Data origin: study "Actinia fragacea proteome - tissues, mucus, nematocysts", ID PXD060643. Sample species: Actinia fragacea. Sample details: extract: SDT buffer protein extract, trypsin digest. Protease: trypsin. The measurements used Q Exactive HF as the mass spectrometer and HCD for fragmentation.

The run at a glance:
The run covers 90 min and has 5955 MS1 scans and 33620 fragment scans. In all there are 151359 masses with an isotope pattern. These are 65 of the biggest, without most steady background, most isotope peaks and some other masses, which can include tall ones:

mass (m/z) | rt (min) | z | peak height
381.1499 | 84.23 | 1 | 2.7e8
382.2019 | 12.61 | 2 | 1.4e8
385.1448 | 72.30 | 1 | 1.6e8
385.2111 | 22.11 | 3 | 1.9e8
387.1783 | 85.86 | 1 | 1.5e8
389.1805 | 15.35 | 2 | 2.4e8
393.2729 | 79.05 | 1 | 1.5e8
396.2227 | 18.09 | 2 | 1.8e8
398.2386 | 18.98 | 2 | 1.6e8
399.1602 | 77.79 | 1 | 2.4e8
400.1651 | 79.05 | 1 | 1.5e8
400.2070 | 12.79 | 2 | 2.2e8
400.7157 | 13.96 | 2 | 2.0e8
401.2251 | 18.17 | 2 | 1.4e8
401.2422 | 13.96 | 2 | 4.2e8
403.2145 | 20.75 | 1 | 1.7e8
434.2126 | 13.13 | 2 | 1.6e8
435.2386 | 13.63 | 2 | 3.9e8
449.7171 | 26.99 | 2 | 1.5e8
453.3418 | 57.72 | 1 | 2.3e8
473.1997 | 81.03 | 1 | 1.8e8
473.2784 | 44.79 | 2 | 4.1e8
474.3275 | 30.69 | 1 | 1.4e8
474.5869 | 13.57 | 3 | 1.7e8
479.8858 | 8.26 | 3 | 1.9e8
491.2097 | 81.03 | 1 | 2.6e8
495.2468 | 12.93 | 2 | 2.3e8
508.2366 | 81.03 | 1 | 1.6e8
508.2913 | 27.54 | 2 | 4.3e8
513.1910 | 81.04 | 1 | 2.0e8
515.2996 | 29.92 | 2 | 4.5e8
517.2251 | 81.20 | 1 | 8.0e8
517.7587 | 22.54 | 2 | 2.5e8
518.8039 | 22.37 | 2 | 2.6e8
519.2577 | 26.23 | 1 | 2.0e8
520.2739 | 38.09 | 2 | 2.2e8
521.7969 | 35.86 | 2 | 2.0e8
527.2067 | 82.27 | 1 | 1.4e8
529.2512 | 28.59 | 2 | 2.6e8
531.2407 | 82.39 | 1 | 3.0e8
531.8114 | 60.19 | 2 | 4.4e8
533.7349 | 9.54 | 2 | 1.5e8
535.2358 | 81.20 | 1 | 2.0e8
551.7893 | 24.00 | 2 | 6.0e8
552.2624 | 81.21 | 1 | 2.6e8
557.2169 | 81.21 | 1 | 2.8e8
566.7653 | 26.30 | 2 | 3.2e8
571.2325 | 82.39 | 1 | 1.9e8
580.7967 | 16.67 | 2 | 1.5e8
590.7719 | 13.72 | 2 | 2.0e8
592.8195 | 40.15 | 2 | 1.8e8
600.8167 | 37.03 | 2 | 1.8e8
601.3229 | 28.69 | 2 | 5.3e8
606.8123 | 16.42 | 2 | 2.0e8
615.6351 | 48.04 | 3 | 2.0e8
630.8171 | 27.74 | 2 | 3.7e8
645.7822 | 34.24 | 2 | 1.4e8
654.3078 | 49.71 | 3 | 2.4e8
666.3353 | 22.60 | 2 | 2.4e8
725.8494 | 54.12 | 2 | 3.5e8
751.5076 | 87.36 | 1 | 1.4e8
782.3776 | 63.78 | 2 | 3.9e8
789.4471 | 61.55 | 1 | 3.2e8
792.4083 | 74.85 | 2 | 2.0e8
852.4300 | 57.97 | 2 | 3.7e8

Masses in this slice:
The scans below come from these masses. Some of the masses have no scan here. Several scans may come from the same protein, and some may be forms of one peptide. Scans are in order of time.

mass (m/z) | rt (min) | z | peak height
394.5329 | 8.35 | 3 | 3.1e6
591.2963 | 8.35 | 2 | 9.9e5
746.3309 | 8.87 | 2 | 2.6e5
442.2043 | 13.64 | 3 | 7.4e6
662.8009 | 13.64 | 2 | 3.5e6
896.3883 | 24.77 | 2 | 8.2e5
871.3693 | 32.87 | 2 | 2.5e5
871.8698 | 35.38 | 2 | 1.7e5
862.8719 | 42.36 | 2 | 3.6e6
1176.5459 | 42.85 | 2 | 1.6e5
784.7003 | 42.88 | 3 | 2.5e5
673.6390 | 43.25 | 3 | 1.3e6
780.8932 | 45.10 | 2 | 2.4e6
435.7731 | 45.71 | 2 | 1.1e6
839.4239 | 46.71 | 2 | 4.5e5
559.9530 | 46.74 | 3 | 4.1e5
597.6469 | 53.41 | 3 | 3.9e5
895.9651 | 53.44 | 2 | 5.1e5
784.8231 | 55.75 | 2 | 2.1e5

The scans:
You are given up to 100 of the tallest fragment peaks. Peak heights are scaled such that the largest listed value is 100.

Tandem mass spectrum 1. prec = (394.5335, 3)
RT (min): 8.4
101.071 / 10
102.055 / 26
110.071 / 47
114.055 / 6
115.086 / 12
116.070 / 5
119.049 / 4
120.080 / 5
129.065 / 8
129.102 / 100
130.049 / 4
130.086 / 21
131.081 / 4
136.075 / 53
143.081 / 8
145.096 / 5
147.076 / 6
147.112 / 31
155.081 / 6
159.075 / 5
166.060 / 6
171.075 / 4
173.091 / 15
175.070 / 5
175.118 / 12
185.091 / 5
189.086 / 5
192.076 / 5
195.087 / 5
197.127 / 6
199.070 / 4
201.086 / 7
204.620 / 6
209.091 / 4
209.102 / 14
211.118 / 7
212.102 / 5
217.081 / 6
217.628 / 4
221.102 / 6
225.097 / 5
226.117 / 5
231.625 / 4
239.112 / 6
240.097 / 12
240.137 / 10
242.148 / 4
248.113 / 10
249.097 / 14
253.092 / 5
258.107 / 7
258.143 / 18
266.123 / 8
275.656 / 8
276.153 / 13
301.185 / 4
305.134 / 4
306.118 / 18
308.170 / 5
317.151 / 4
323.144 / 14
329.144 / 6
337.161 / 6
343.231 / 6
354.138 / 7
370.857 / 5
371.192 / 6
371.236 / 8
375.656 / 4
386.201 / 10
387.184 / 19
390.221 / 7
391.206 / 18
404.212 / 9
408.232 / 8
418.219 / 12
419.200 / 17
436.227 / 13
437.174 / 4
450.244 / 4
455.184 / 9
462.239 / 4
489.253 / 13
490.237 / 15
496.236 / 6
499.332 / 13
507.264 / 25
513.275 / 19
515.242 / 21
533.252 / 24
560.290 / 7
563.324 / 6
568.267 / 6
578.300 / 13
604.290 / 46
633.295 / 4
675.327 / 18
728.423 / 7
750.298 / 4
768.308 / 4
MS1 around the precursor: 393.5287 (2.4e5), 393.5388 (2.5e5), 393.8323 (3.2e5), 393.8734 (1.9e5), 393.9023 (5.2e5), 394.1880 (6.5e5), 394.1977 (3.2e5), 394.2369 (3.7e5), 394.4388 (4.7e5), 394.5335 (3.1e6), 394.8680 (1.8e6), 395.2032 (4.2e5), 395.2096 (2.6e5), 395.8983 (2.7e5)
Peaks accounted for:
147.112: y1
276.153: y2
404.212: y3
533.252: y4
604.290: y5
675.327: y6
266.123: b2
323.144: b3
436.227: b4
507.264: b5
578.300: b6
129.102: y1-H2O
130.086: y1-NH3
258.143: y2-H2O
386.201: y3-H2O
387.184: y3-NH3
515.242: y4-H2O
248.113: b2-H2O
249.097: b2-NH3
305.134: b3-H2O
306.118: b3-NH3
418.219: b4-H2O
419.200: b4-NH3
489.253: b5-H2O
490.237: b5-NH3
560.290: b6-H2O
101.071: a1
408.232: a4
115.086: internal AA-CO
143.081: internal AA
173.091: internal AE-CO
195.087: internal HG
201.086: internal AE
240.097: internal EQ-H2O
242.148: internal GLA
258.107: internal EQ
308.170: internal HGL
329.144: internal AEQ
102.055: E immonium
110.071: H immonium
Best match: QHGLAAAEQEK, confident, 99%
From: Rootletin-like isoform X2 (LOC116290534, A0A6P8HLA1, Actinia tenebrosa)

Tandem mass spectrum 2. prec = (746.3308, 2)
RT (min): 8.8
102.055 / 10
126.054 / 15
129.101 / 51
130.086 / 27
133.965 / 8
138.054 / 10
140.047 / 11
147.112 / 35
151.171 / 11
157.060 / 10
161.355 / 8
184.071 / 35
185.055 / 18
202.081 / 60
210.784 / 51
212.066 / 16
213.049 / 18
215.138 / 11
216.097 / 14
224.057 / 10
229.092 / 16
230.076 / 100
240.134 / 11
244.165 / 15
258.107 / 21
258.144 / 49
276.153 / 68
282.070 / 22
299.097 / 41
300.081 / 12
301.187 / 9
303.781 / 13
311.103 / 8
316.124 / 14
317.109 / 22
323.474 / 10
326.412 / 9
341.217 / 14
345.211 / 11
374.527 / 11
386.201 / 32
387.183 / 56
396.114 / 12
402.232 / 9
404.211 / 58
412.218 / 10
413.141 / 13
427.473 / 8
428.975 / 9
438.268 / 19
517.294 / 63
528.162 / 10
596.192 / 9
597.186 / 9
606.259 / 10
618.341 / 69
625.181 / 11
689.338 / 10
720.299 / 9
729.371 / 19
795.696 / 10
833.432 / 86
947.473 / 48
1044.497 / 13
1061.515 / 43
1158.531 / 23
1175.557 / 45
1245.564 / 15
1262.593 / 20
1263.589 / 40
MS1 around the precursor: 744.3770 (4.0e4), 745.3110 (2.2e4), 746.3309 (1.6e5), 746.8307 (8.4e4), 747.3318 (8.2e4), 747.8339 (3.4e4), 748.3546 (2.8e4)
Peaks accounted for:
147.112: y1
276.153: y2
404.211: y3
517.294: y4
618.341: y5
833.432: y7
947.473: y8
1061.515: y9
1175.557: y10
1262.593: y11
230.076: b2
317.109: b3
129.101: y1-H2O
130.086: y1-NH3
258.144: y2-H2O
386.201: y3-H2O
387.183: y3-NH3
729.371: y6-NH3
1044.497: y9-NH3
1158.531: y10-NH3
1245.564: y11-NH3
212.066: b2-H2O
213.049: b2-NH3
299.097: b3-H2O
300.081: b3-NH3
413.141: b4-H2O
528.162: b5-NH3
202.081: a2
215.138: internal TL
216.097: internal SQ
229.092: internal NN
258.107: internal QE
316.124: internal SNN
102.055: E immonium
Best match: NDSNNNSQTLQEK, confident, 99%
From: Rootletin-like isoform X2 (LOC116290534, A0A6P8HLA1, Actinia tenebrosa)

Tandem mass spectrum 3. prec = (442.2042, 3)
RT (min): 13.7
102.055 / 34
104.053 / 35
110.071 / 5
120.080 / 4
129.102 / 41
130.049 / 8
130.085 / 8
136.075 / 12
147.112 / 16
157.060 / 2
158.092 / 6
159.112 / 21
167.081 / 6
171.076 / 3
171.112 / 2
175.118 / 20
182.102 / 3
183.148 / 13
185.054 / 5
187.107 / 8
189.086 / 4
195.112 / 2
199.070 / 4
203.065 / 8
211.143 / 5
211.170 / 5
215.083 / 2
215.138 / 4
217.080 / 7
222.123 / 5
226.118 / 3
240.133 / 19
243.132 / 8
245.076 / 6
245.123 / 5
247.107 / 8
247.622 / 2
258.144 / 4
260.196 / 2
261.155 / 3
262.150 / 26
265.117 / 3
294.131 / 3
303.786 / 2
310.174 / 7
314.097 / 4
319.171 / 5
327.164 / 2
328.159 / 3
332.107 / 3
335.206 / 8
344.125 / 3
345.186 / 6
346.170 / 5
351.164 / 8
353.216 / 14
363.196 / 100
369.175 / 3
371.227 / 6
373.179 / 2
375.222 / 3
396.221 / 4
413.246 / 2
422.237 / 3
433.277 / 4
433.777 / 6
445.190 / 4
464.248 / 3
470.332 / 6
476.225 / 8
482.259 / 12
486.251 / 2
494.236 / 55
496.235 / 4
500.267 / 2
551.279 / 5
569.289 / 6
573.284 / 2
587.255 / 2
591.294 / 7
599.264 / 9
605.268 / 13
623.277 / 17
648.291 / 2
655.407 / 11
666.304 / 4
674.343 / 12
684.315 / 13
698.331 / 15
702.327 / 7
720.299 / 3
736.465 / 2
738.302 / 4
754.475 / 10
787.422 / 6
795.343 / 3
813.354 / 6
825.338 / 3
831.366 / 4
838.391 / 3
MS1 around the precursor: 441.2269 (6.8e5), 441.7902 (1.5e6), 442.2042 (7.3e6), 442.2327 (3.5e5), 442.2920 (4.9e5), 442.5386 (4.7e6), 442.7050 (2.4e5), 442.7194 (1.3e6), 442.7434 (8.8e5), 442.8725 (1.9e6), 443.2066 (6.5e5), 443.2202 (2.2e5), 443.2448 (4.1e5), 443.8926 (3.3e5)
Peaks accounted for:
175.118: y1
262.150: y2
363.196: y3
182.102: y3++
494.236: y4
247.622: y4++
623.277: y5
738.302: y6
825.338: y7
258.144: b2
371.227: b3
500.267: b4
702.327: b6
831.366: b7
158.092: y1-NH3
245.123: y2-NH3
345.186: y3-H2O
346.170: y3-NH3
476.225: y4-H2O
605.268: y5-H2O
720.299: y6-H2O
240.133: b2-H2O
353.216: b3-H2O
482.259: b4-H2O
569.289: b5-H2O
684.315: b6-H2O
813.354: b7-H2O
102.055: a1
171.076: internal TS-H2O
185.054: internal SD-H2O
189.086: internal TS
199.070: internal ES-H2O
203.065: internal SD
215.138: internal LE-CO
217.080: internal ES
243.132: internal LE
245.076: internal DE
314.097: internal ESD-H2O
332.107: internal ESD
445.190: internal LESD
104.053: M immonium
Best match: EKLESDEMTSR, confident, 99%
From: Rootletin-like isoform X2 (LOC116290534, A0A6P8HLA1, Actinia tenebrosa)
Probably co-isolated: KVGQPLLK [z=2] - y1 147.112, y2 260.196, b4 413.246, y4 470.332, y6 655.407, b7 736.465, y7 754.475

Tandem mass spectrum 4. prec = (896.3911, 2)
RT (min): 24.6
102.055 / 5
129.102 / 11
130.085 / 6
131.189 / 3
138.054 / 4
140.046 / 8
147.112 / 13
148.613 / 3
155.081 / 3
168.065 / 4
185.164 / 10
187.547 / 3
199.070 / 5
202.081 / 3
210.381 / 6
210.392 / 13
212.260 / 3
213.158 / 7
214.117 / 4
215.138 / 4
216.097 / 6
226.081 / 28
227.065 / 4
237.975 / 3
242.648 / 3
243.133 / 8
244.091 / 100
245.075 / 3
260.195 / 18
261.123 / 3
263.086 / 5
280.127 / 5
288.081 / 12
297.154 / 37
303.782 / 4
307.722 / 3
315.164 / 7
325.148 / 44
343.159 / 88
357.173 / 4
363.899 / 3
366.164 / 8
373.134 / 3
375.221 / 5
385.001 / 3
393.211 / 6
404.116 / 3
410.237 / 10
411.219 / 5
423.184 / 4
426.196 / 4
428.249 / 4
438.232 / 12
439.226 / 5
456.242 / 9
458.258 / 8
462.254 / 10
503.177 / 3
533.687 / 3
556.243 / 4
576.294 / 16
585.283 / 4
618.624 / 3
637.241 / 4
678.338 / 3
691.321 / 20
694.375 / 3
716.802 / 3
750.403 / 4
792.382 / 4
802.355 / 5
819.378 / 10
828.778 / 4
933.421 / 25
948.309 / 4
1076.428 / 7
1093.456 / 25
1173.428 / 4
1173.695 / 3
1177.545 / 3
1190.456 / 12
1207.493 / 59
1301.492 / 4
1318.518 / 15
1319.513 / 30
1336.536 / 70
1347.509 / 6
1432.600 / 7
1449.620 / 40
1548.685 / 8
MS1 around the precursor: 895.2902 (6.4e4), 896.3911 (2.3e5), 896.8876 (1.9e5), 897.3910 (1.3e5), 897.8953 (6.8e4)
Peaks accounted for:
147.112: y1
260.195: y2
375.221: y3
462.254: y4
576.294: y5
691.321: y6
819.378: y7
933.421: y8
1093.456: y9
1207.493: y10
1336.536: y11
1449.620: y12
1548.685: y13
244.091: b2
343.159: b3
456.242: b4
585.283: b5
129.102: y1-H2O
130.085: y1-NH3
802.355: y7-NH3
1076.428: y9-NH3
1190.456: y10-NH3
1318.518: y11-H2O
1319.513: y11-NH3
1432.600: y12-NH3
716.802: y12-NH3++
226.081: b2-H2O
227.065: b2-NH3
325.148: b3-H2O
438.232: b4-H2O
102.055: a1
216.097: a2
315.164: a3
428.249: a4
185.164: internal VI-CO
202.081: internal NS
213.158: internal VI
214.117: internal NV
215.138: internal IE-CO
243.133: internal IE
357.173: internal IEN
Best match: ENVIENC(cam)NQDNSDLK, confident, 99%
From: Rootletin-like isoform X2 (LOC116290534, A0A6P8HLA1, Actinia tenebrosa)

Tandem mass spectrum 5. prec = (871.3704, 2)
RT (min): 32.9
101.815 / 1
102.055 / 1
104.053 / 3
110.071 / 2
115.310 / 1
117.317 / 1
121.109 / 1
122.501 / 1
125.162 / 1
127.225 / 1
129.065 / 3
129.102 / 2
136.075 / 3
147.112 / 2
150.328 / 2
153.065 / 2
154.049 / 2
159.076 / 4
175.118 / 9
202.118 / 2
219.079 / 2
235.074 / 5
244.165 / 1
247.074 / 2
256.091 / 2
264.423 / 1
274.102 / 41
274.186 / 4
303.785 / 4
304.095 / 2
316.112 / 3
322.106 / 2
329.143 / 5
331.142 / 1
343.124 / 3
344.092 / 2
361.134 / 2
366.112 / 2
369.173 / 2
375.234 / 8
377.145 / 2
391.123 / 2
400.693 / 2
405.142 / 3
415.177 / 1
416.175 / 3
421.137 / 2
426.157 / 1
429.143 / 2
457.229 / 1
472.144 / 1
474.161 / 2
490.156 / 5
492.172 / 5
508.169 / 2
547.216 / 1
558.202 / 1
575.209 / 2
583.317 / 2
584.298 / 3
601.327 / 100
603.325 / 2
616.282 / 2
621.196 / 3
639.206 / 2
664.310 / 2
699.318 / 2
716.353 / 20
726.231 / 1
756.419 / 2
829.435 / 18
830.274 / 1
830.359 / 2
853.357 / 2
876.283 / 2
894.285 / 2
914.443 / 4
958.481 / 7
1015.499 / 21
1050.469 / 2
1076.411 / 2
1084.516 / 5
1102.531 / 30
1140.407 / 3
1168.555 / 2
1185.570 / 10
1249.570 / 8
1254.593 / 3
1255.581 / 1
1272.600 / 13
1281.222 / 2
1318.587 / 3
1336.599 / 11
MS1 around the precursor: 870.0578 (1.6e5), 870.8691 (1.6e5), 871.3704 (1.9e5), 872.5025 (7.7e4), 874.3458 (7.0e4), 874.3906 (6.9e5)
Peaks accounted for:
175.118: y1
274.186: y2
375.234: y3
601.327: y5
716.353: y6
829.435: y7
958.481: y8
1015.499: y9
1102.531: y10
1249.570: y11
1336.599: y12
159.076: b2
274.102: b3
405.142: b4
492.172: b5
639.206: b6
726.231: b7
1140.407: b11
583.317: y5-H2O
584.298: y5-NH3
1084.516: y10-H2O
1185.570: y11-CH4SO
616.282: y11-H2O++
1272.600: y12-CH4SO
1318.587: y12-H2O
256.091: b3-H2O
474.161: b5-H2O
575.209: b6-CH4SO
621.196: b6-H2O
894.285: b9-H2O
1076.411: b11-CH4SO
377.145: a4
219.079: internal MS
235.074: internal SM(ox)
247.074: internal DM
304.095: internal GDM
322.106: internal SM(ox)S
366.112: internal MSM(ox)
391.123: internal GDMS
415.177: internal GEID
421.137: internal M(ox)SGE
102.055: E immonium
104.053: M immonium
Best match: TGDMSM(ox)SGEIDPETVR as its M+1 isotope, confident, 99%
From: Rootletin-like isoform X2 (LOC116290534, A0A6P8HLA1, Actinia tenebrosa)

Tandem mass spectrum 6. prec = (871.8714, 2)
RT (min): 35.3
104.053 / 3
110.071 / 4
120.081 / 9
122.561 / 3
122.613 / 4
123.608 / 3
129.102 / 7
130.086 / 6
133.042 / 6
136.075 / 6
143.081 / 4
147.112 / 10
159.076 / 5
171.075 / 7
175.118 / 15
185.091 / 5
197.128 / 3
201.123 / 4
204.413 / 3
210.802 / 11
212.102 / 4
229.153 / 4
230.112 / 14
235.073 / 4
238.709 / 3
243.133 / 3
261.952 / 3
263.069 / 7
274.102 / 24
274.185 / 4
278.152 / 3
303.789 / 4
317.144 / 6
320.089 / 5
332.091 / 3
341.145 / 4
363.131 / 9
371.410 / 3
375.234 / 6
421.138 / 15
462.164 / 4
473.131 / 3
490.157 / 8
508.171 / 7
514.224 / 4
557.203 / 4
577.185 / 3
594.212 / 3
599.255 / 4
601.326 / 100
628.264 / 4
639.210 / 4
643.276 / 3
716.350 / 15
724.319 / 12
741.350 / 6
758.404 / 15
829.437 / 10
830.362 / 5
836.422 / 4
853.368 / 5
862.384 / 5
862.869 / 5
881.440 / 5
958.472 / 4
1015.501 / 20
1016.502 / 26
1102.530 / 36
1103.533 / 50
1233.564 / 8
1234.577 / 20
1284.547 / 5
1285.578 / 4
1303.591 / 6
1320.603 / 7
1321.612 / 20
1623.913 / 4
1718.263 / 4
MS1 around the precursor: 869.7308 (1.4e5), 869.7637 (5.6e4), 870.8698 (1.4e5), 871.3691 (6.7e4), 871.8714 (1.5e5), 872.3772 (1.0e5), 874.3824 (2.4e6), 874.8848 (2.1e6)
Peaks accounted for:
175.118: y1
274.185: y2
375.234: y3
601.326: y5
716.350: y6
829.437: y7
958.472: y8
1015.501: y9
1102.530: y10
1233.564: y11
1320.603: y12
159.076: b2
274.102: b3
421.138: b4
508.171: b5
639.210: b6
1303.591: y12-NH3
490.157: b5-H2O
201.123: internal TV
235.073: internal M(ox)S
243.133: internal EI
263.069: internal DM(ox)
320.089: internal GDM(ox)
363.131: internal SMSG
104.053: M immonium
1016.502: y9 M+1
1103.533: y10 M+1
1234.577: y11 M+1
1321.612: y12 M+1
Best match: TGDM(ox)SMSGEIDPETVR as its M+2 isotope, confident, 99%
From: Rootletin-like isoform X2 (LOC116290534, A0A6P8HLA1, Actinia tenebrosa)

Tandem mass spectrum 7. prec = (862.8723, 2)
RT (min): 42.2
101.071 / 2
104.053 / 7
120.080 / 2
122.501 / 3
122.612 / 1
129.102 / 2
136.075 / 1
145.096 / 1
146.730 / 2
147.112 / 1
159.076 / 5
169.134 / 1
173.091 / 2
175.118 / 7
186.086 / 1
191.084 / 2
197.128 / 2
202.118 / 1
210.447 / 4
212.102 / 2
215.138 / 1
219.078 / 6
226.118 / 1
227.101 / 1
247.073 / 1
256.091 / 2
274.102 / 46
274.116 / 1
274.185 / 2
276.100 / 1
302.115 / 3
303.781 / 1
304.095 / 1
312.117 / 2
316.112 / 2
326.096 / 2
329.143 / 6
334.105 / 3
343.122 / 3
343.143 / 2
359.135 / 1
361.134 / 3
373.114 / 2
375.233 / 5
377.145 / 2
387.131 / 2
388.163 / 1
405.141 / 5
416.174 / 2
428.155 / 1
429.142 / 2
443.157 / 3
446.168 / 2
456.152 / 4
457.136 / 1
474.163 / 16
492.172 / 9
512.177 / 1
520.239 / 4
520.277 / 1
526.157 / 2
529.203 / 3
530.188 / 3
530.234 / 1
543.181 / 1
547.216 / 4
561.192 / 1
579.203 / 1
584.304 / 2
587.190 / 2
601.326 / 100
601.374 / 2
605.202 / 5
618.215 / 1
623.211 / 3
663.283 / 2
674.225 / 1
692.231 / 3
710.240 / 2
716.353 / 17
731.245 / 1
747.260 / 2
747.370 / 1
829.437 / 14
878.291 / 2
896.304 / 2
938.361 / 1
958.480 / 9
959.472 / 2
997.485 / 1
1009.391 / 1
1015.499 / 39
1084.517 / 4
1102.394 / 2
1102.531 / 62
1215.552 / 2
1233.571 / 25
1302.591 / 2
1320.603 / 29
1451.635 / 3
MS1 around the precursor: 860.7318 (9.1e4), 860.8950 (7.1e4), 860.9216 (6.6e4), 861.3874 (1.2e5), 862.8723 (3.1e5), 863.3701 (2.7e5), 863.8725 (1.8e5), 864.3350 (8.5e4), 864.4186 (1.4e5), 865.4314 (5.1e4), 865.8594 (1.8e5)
Peaks accounted for:
175.118: y1
274.185: y2
375.233: y3
601.326: y5
716.353: y6
829.437: y7
958.480: y8
1015.499: y9
1102.531: y10
1233.571: y11
1320.603: y12
1451.635: y13
159.076: b2
274.102: b3
405.141: b4
492.172: b5
623.211: b6
710.240: b7
896.304: b9
1009.391: b10
584.304: y5-NH3
997.485: y9-H2O
1084.517: y10-H2O
1215.552: y11-H2O
1302.591: y12-H2O
256.091: b3-H2O
387.131: b4-H2O
474.163: b5-H2O
605.202: b6-H2O
692.231: b7-H2O
878.291: b9-H2O
377.145: a4
191.084: internal MS-CO
219.078: internal MS
227.101: internal PE
247.073: internal DM
276.100: internal MSG
304.095: internal GDM
334.105: internal DMS
104.053: M immonium
Best match: TGDMSMSGEIDPETVR, confident, 99%
From: Rootletin-like isoform X2 (LOC116290534, A0A6P8HLA1, Actinia tenebrosa)

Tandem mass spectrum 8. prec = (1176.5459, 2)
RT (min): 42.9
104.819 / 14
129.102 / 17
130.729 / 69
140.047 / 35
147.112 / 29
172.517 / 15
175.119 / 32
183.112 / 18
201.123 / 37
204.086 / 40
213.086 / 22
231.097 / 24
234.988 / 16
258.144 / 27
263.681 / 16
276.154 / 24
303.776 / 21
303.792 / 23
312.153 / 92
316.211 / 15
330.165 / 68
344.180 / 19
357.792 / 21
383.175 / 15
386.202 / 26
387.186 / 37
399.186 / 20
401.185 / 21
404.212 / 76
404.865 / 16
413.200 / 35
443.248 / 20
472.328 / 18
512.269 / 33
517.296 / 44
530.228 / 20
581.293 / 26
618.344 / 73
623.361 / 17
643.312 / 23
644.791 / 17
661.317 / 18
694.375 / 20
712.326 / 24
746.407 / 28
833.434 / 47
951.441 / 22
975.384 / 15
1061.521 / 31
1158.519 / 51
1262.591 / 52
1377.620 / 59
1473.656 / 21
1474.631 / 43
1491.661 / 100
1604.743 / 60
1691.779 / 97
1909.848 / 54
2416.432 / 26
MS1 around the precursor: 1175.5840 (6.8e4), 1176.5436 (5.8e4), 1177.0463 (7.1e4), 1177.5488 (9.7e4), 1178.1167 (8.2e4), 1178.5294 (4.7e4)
Relative to scan 2, the neutral mass is about 860.43 Da heavier. Shared peaks include that scan's y1, y2, y3, y4, y5, y7, y9 and y11.
Peaks accounted for:
147.112: y1
276.154: y2
404.212: y3
517.296: y4
618.344: y5
746.407: y6
833.434: y7
1061.521: y9
1262.591: y11
1377.620: y12
1491.661: y13
1604.743: y14
1691.779: y15
1909.848: y17
201.123: b2
330.165: b3
443.248: b4
661.317: b6
129.102: y1-H2O
258.144: y2-H2O
386.202: y3-H2O
387.186: y3-NH3
1473.656: y13-H2O
1474.631: y13-NH3
183.112: b2-H2O
312.153: b3-H2O
512.269: b5-H2O
643.312: b6-H2O
213.086: internal TE-H2O
231.097: internal TE
344.180: internal TEL
Best match: VTELSMSLNDSNNNSQTLQEK, confident, 99%
From: Rootletin-like isoform X2 (LOC116290534, A0A6P8HLA1, Actinia tenebrosa)

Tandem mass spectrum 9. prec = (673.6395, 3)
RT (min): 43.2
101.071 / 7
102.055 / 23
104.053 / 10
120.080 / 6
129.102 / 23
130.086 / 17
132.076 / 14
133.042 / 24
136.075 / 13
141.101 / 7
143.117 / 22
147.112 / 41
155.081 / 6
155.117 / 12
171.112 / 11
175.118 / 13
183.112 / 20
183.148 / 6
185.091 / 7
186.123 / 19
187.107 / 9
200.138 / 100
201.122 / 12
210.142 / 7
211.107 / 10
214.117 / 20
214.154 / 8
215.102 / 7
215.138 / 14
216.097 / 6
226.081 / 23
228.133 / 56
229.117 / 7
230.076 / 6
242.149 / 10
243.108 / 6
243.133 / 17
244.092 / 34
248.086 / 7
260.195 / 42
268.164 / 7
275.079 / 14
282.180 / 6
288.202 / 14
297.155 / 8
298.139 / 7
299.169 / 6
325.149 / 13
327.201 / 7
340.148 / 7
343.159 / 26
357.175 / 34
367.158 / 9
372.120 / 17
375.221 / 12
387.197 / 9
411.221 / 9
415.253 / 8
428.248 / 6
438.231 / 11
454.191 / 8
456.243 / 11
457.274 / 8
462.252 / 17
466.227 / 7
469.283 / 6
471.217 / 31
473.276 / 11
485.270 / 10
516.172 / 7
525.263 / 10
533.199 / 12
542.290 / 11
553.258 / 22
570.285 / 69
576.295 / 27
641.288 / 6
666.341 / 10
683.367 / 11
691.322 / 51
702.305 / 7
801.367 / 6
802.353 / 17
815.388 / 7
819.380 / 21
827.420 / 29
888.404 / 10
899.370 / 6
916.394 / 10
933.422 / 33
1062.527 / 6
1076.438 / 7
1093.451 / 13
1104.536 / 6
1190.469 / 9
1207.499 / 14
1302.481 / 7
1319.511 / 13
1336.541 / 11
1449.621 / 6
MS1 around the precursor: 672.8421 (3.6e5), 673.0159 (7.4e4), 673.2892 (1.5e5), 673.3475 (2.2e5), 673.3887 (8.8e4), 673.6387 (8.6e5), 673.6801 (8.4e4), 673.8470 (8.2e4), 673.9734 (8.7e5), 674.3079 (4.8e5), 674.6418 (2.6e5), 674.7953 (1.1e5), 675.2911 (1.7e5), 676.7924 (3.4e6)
Against scan 4, the neutral mass is about 227.13 Da heavier. The peaks in common include that scan's y5, y6, y7, y8, y9, y10, y11 and y12. Shifted by that mass: that scan's b2 to 471.217 (b4 here), b3 to 570.285 (b5 here), b4 to 683.367 (b6 here).
Peaks accounted for:
147.112: y1
260.195: y2
375.221: y3
462.252: y4
576.295: y5
691.322: y6
819.380: y7
933.422: y8
1093.451: y9
1207.499: y10
1336.541: y11
1449.621: y12
228.133: b2
357.175: b3
471.217: b4
570.285: b5
683.367: b6
129.102: y1-H2O
130.086: y1-NH3
801.367: y7-H2O
802.353: y7-NH3
916.394: y8-NH3
1190.469: y10-NH3
1319.511: y11-NH3
211.107: b2-NH3
340.148: b3-NH3
454.191: b4-NH3
553.258: b5-NH3
666.341: b6-NH3
200.138: a2
542.290: a5
186.123: internal NV-CO
201.122: internal DL-CO
214.117: internal NV
215.138: internal LE-CO
216.097: internal EN-CO
226.081: internal EN-H2O
229.117: internal DL
230.076: internal DN
243.108: internal NQ
243.133: internal LE
244.092: internal EN
275.079: internal NC(cam)
325.149: internal ENV-H2O
327.201: internal NVI
343.159: internal ENV
456.243: internal LENV
101.071: Q immonium
102.055: E immonium
133.042: C(cam) immonium
Best match: NLENVIENC(cam)NQDNSDLK, confident, 99%
From: Rootletin-like isoform X2 (LOC116290534, A0A6P8HLA1, Actinia tenebrosa)

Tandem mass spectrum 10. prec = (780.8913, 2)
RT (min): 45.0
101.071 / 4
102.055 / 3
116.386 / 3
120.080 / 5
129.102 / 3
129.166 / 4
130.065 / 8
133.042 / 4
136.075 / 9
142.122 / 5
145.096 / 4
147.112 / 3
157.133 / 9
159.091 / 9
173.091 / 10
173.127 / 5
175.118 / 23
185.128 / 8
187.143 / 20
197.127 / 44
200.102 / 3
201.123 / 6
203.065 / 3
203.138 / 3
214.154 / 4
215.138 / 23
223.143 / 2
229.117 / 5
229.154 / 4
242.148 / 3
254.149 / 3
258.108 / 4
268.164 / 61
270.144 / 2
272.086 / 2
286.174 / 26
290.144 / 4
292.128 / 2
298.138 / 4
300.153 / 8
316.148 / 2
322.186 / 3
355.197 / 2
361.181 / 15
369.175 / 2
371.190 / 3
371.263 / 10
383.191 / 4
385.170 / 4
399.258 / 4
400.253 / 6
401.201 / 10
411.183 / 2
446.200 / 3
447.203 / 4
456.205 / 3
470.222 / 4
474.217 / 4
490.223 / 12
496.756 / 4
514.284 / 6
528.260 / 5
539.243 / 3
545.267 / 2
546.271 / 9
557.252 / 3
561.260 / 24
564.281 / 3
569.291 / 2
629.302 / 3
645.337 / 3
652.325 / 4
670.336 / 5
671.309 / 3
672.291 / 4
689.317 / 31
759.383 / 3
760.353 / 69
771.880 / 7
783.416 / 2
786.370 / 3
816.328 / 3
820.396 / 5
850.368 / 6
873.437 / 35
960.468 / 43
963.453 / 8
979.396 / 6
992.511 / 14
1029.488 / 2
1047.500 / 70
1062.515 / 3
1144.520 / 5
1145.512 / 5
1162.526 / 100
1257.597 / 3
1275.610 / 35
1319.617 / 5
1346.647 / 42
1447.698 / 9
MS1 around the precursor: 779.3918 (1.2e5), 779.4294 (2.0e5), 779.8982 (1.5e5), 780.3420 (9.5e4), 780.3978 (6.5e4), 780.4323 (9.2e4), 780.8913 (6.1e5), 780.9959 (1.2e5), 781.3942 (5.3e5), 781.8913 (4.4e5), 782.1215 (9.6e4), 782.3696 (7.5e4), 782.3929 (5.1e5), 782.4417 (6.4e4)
Peaks accounted for:
175.118: y1
290.144: y2
361.181: y3
490.223: y4
561.260: y5
689.317: y6
760.353: y7
873.437: y8
960.468: y9
1047.500: y10
1162.526: y11
1275.610: y12
1346.647: y13
1447.698: y14
215.138: b2
286.174: b3
399.258: b4
514.284: b5
671.309: y6-H2O
672.291: y6-NH3
1029.488: y10-H2O
1144.520: y11-H2O
1257.597: y12-H2O
629.302: y12-H2O++
197.127: b2-H2O
268.164: b3-H2O
670.336: b7-H2O
783.416: b8-H2O
187.143: a2
371.263: a4
771.880: precursor-H2O++
145.096: internal TA-CO
157.133: internal AL-CO
173.091: internal TA
173.127: internal SL-CO
185.128: internal AL
200.102: internal AQ
201.123: internal SL
203.065: internal DS
229.117: internal LD
298.138: internal LDS-H2O
300.153: internal ALD
316.148: internal LDS
401.201: internal TALD
101.071: Q immonium
102.055: E immonium
Best match: ITALDSSLAQAEADR, confident, 99%
From: Rootletin-like isoform X2 (LOC116290534, A0A6P8HLA1, Actinia tenebrosa)

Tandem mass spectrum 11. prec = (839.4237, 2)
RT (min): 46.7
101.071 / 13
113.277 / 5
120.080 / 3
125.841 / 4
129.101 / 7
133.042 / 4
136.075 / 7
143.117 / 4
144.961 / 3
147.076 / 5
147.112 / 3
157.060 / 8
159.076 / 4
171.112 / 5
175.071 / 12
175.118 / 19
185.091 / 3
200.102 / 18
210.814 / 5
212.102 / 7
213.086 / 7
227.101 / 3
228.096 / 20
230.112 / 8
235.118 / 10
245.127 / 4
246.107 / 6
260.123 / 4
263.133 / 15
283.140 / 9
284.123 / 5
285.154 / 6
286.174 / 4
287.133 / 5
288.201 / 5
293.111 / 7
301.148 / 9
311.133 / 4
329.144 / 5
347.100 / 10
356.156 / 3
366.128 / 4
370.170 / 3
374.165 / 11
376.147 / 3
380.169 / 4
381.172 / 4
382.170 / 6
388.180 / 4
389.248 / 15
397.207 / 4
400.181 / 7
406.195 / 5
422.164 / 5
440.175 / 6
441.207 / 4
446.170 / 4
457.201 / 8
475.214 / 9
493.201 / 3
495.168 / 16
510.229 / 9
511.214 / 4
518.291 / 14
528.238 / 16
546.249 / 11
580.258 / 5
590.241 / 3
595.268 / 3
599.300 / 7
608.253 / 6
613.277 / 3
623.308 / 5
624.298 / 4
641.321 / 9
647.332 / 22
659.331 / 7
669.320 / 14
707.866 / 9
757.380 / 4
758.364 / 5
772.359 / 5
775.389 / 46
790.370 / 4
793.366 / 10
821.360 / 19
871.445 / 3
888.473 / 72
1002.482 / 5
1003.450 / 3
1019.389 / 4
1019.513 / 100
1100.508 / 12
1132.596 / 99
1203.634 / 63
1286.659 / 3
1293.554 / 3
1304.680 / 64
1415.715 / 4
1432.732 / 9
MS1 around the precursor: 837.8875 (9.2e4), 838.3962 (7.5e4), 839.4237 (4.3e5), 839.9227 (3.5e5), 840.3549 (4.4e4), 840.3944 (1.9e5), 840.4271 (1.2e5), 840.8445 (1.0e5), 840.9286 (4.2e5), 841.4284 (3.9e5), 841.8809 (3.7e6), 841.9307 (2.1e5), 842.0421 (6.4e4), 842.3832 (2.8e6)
Peaks accounted for:
175.118: y1
288.201: y2
389.248: y3
518.291: y4
647.332: y5
775.389: y6
888.473: y7
1019.513: y8
1132.596: y9
1203.634: y10
1304.680: y11
1432.732: y12
175.071: b2
246.107: b3
374.165: b4
475.214: b5
546.249: b6
659.331: b7
790.370: b8
757.380: y6-H2O
758.364: y6-NH3
871.445: y7-NH3
1002.482: y8-NH3
1286.659: y11-H2O
1415.715: y12-NH3
707.866: y12-H2O++
157.060: b2-H2O
228.096: b3-H2O
356.156: b4-H2O
457.201: b5-H2O
528.238: b6-H2O
641.321: b7-H2O
772.359: b8-H2O
147.076: a2
159.076: internal SA
200.102: internal AQ
212.102: internal QT-H2O
230.112: internal QT
283.140: internal AQT-H2O
286.174: internal TAL
287.133: internal SAQ
301.148: internal AQT
388.180: internal SAQT
101.071: Q immonium
Best match: SSAQTALMLQEETIR, confident, 99%
From: Rootletin-like isoform X2 (LOC116290534, A0A6P8HLA1, Actinia tenebrosa)

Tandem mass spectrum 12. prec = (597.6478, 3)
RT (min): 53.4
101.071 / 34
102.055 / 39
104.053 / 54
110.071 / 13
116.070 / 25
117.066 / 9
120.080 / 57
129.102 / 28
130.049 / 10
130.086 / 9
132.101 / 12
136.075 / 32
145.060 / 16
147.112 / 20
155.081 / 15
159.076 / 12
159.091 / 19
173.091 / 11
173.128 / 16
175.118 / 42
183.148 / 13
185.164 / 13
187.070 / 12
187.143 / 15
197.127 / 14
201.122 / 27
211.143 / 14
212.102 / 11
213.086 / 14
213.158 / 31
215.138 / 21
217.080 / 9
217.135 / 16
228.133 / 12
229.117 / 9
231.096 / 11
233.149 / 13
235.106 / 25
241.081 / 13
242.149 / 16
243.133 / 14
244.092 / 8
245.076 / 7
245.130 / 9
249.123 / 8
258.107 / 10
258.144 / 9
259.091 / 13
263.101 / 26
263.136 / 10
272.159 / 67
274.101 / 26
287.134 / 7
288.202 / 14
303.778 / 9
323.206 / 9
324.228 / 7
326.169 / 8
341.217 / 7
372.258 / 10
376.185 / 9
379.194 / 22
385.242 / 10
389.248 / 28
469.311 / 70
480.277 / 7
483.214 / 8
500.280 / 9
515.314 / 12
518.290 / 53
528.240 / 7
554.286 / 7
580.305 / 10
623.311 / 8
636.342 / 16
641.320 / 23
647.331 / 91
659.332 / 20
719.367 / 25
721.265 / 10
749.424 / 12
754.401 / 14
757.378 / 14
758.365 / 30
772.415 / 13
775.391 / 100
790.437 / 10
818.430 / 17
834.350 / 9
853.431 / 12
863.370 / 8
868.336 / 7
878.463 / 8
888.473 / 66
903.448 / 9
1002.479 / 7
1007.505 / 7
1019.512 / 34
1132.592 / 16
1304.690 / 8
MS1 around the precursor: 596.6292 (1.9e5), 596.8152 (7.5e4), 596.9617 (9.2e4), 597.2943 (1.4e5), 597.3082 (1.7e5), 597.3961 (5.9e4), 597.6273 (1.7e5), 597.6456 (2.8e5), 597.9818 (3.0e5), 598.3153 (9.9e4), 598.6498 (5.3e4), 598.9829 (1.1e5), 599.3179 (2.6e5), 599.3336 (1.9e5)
Relative to scan 11, this peptide measures about 113.09 Da heavier. The peaks in common include scan 11's y3, y4, y5, y6, y7, y8, y9 and y11. Moved by the same mass: scan 11's b6 to 659.332 (b7 here), b7 to 772.415 (b8 here), b8 to 903.448 (b9 here).
Peaks accounted for:
175.118: y1
288.202: y2
389.248: y3
518.290: y4
647.331: y5
775.391: y6
888.473: y7
1019.512: y8
1132.592: y9
1304.690: y11
201.122: b2
659.332: b7
772.415: b8
903.448: b9
500.280: y4-H2O
757.378: y6-H2O
758.365: y6-NH3
379.194: y6-H2O++
1002.479: y8-NH3
641.320: b7-H2O
754.401: b8-H2O
173.128: a2
287.134: internal SAQ
101.071: Q immonium
102.055: E immonium
104.053: M immonium
Best match: LSSAQTALMLQEETIR, confident, 99%
From: Rootletin-like isoform X2 (LOC116290534, A0A6P8HLA1, Actinia tenebrosa)

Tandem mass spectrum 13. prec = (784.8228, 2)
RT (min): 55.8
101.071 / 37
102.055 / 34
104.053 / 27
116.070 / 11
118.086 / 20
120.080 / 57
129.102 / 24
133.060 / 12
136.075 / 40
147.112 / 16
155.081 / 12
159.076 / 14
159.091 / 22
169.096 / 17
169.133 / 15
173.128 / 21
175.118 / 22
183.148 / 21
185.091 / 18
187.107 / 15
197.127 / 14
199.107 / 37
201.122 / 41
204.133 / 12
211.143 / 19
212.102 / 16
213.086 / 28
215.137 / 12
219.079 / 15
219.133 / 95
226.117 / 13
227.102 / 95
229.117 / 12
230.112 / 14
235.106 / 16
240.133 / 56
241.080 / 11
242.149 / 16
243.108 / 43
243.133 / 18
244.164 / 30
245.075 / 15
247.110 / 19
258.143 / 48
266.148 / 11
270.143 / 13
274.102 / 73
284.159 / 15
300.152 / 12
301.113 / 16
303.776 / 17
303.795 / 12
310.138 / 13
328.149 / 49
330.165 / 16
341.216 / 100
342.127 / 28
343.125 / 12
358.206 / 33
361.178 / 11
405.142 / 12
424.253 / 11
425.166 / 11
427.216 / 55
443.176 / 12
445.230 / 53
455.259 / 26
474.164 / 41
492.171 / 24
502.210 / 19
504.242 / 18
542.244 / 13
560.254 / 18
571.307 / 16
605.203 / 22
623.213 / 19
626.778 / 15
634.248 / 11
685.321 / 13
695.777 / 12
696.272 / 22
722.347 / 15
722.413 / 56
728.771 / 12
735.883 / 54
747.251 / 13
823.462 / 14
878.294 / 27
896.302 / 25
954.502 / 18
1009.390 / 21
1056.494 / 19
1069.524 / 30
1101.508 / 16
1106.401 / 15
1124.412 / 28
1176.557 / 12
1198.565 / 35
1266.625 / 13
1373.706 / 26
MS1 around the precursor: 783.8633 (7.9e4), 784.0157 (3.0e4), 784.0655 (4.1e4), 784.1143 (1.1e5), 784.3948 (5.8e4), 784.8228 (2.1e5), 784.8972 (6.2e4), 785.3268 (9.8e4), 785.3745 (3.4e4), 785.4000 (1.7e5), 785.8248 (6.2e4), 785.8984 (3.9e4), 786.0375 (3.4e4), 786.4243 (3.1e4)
Against scan 7, the neutral mass is about 156.10 Da lighter. Recurring here: that scan's b2, b3, b4, b5, b6, b9 and b10. Moved by the same mass: scan 7's y2 to 118.086 (y1 here), y3 to 219.133 (y2 here), y5 to 445.230 (y4 here), y6 to 560.254 (y5 here).
Peaks accounted for:
118.086: y1
219.133: y2
445.230: y4
560.254: y5
159.076: b2
274.102: b3
405.142: b4
492.171: b5
623.213: b6
896.302: b9
1009.390: b10
1124.412: b11
201.122: y2-H2O
330.165: y3-H2O
427.216: y4-H2O
542.244: y5-H2O
474.164: b5-H2O
605.203: b6-H2O
878.294: b9-H2O
1106.401: b11-H2O
300.152: internal GEI
310.138: internal PET-H2O
328.149: internal PET
342.127: internal DPE
443.176: internal DPET
102.055: E immonium
104.053: M immonium
Best match: TGDMSMSGEIDPETV, confident, 99%
From: Rootletin-like isoform X2 (LOC116290534, A0A6P8HLA1, Actinia tenebrosa)

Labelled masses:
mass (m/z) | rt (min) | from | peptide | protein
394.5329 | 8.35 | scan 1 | QHGLAAAEQEK | Rootletin-like isoform X2 (A0A6P8HLA1)
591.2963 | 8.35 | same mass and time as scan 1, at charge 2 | QHGLAAAEQEK | Rootletin-like isoform X2 (A0A6P8HLA1)
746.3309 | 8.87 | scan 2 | NDSNNNSQTLQEK | Rootletin-like isoform X2 (A0A6P8HLA1)
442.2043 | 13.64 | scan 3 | EKLESDEMTSR | Rootletin-like isoform X2 (A0A6P8HLA1)
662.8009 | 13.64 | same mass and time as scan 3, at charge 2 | EKLESDEMTSR | Rootletin-like isoform X2 (A0A6P8HLA1)
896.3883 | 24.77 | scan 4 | ENVIENC(cam)NQDNSDLK | Rootletin-like isoform X2 (A0A6P8HLA1)
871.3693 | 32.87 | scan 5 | TGDMSM(ox)SGEIDPETVR as its M+1 isotope | Rootletin-like isoform X2 (A0A6P8HLA1)
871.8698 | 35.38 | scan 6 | TGDM(ox)SMSGEIDPETVR as its M+2 isotope | Rootletin-like isoform X2 (A0A6P8HLA1)
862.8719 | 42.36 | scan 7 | TGDMSMSGEIDPETVR | Rootletin-like isoform X2 (A0A6P8HLA1)
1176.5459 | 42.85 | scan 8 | VTELSMSLNDSNNNSQTLQEK | Rootletin-like isoform X2 (A0A6P8HLA1)
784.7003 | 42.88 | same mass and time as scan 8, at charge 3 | VTELSMSLNDSNNNSQTLQEK | Rootletin-like isoform X2 (A0A6P8HLA1)
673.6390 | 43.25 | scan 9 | NLENVIENC(cam)NQDNSDLK | Rootletin-like isoform X2 (A0A6P8HLA1)
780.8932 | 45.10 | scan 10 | ITALDSSLAQAEADR | Rootletin-like isoform X2 (A0A6P8HLA1)
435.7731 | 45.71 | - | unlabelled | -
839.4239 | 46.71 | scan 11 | SSAQTALMLQEETIR | Rootletin-like isoform X2 (A0A6P8HLA1)
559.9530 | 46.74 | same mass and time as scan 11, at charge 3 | SSAQTALMLQEETIR | Rootletin-like isoform X2 (A0A6P8HLA1)
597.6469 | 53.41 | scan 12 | LSSAQTALMLQEETIR | Rootletin-like isoform X2 (A0A6P8HLA1)
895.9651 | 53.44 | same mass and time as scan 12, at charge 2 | LSSAQTALMLQEETIR | Rootletin-like isoform X2 (A0A6P8HLA1)
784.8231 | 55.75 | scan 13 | TGDMSMSGEIDPETV | Rootletin-like isoform X2 (A0A6P8HLA1)

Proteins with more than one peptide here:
- Scans 1, 2, 3, 4, 5, 6, 7, 8, 9, 10, 11, 12 and 13: 11 peptides of Rootletin-like isoform X2 (LOC116290534, A0A6P8HLA1, Actinia tenebrosa). These scans cover residues 1415-1431, 1535-1550, 1616-1631, 1644-1658, 1770-1790, 1893-1903 and 1930-1940 of its 2150 residues.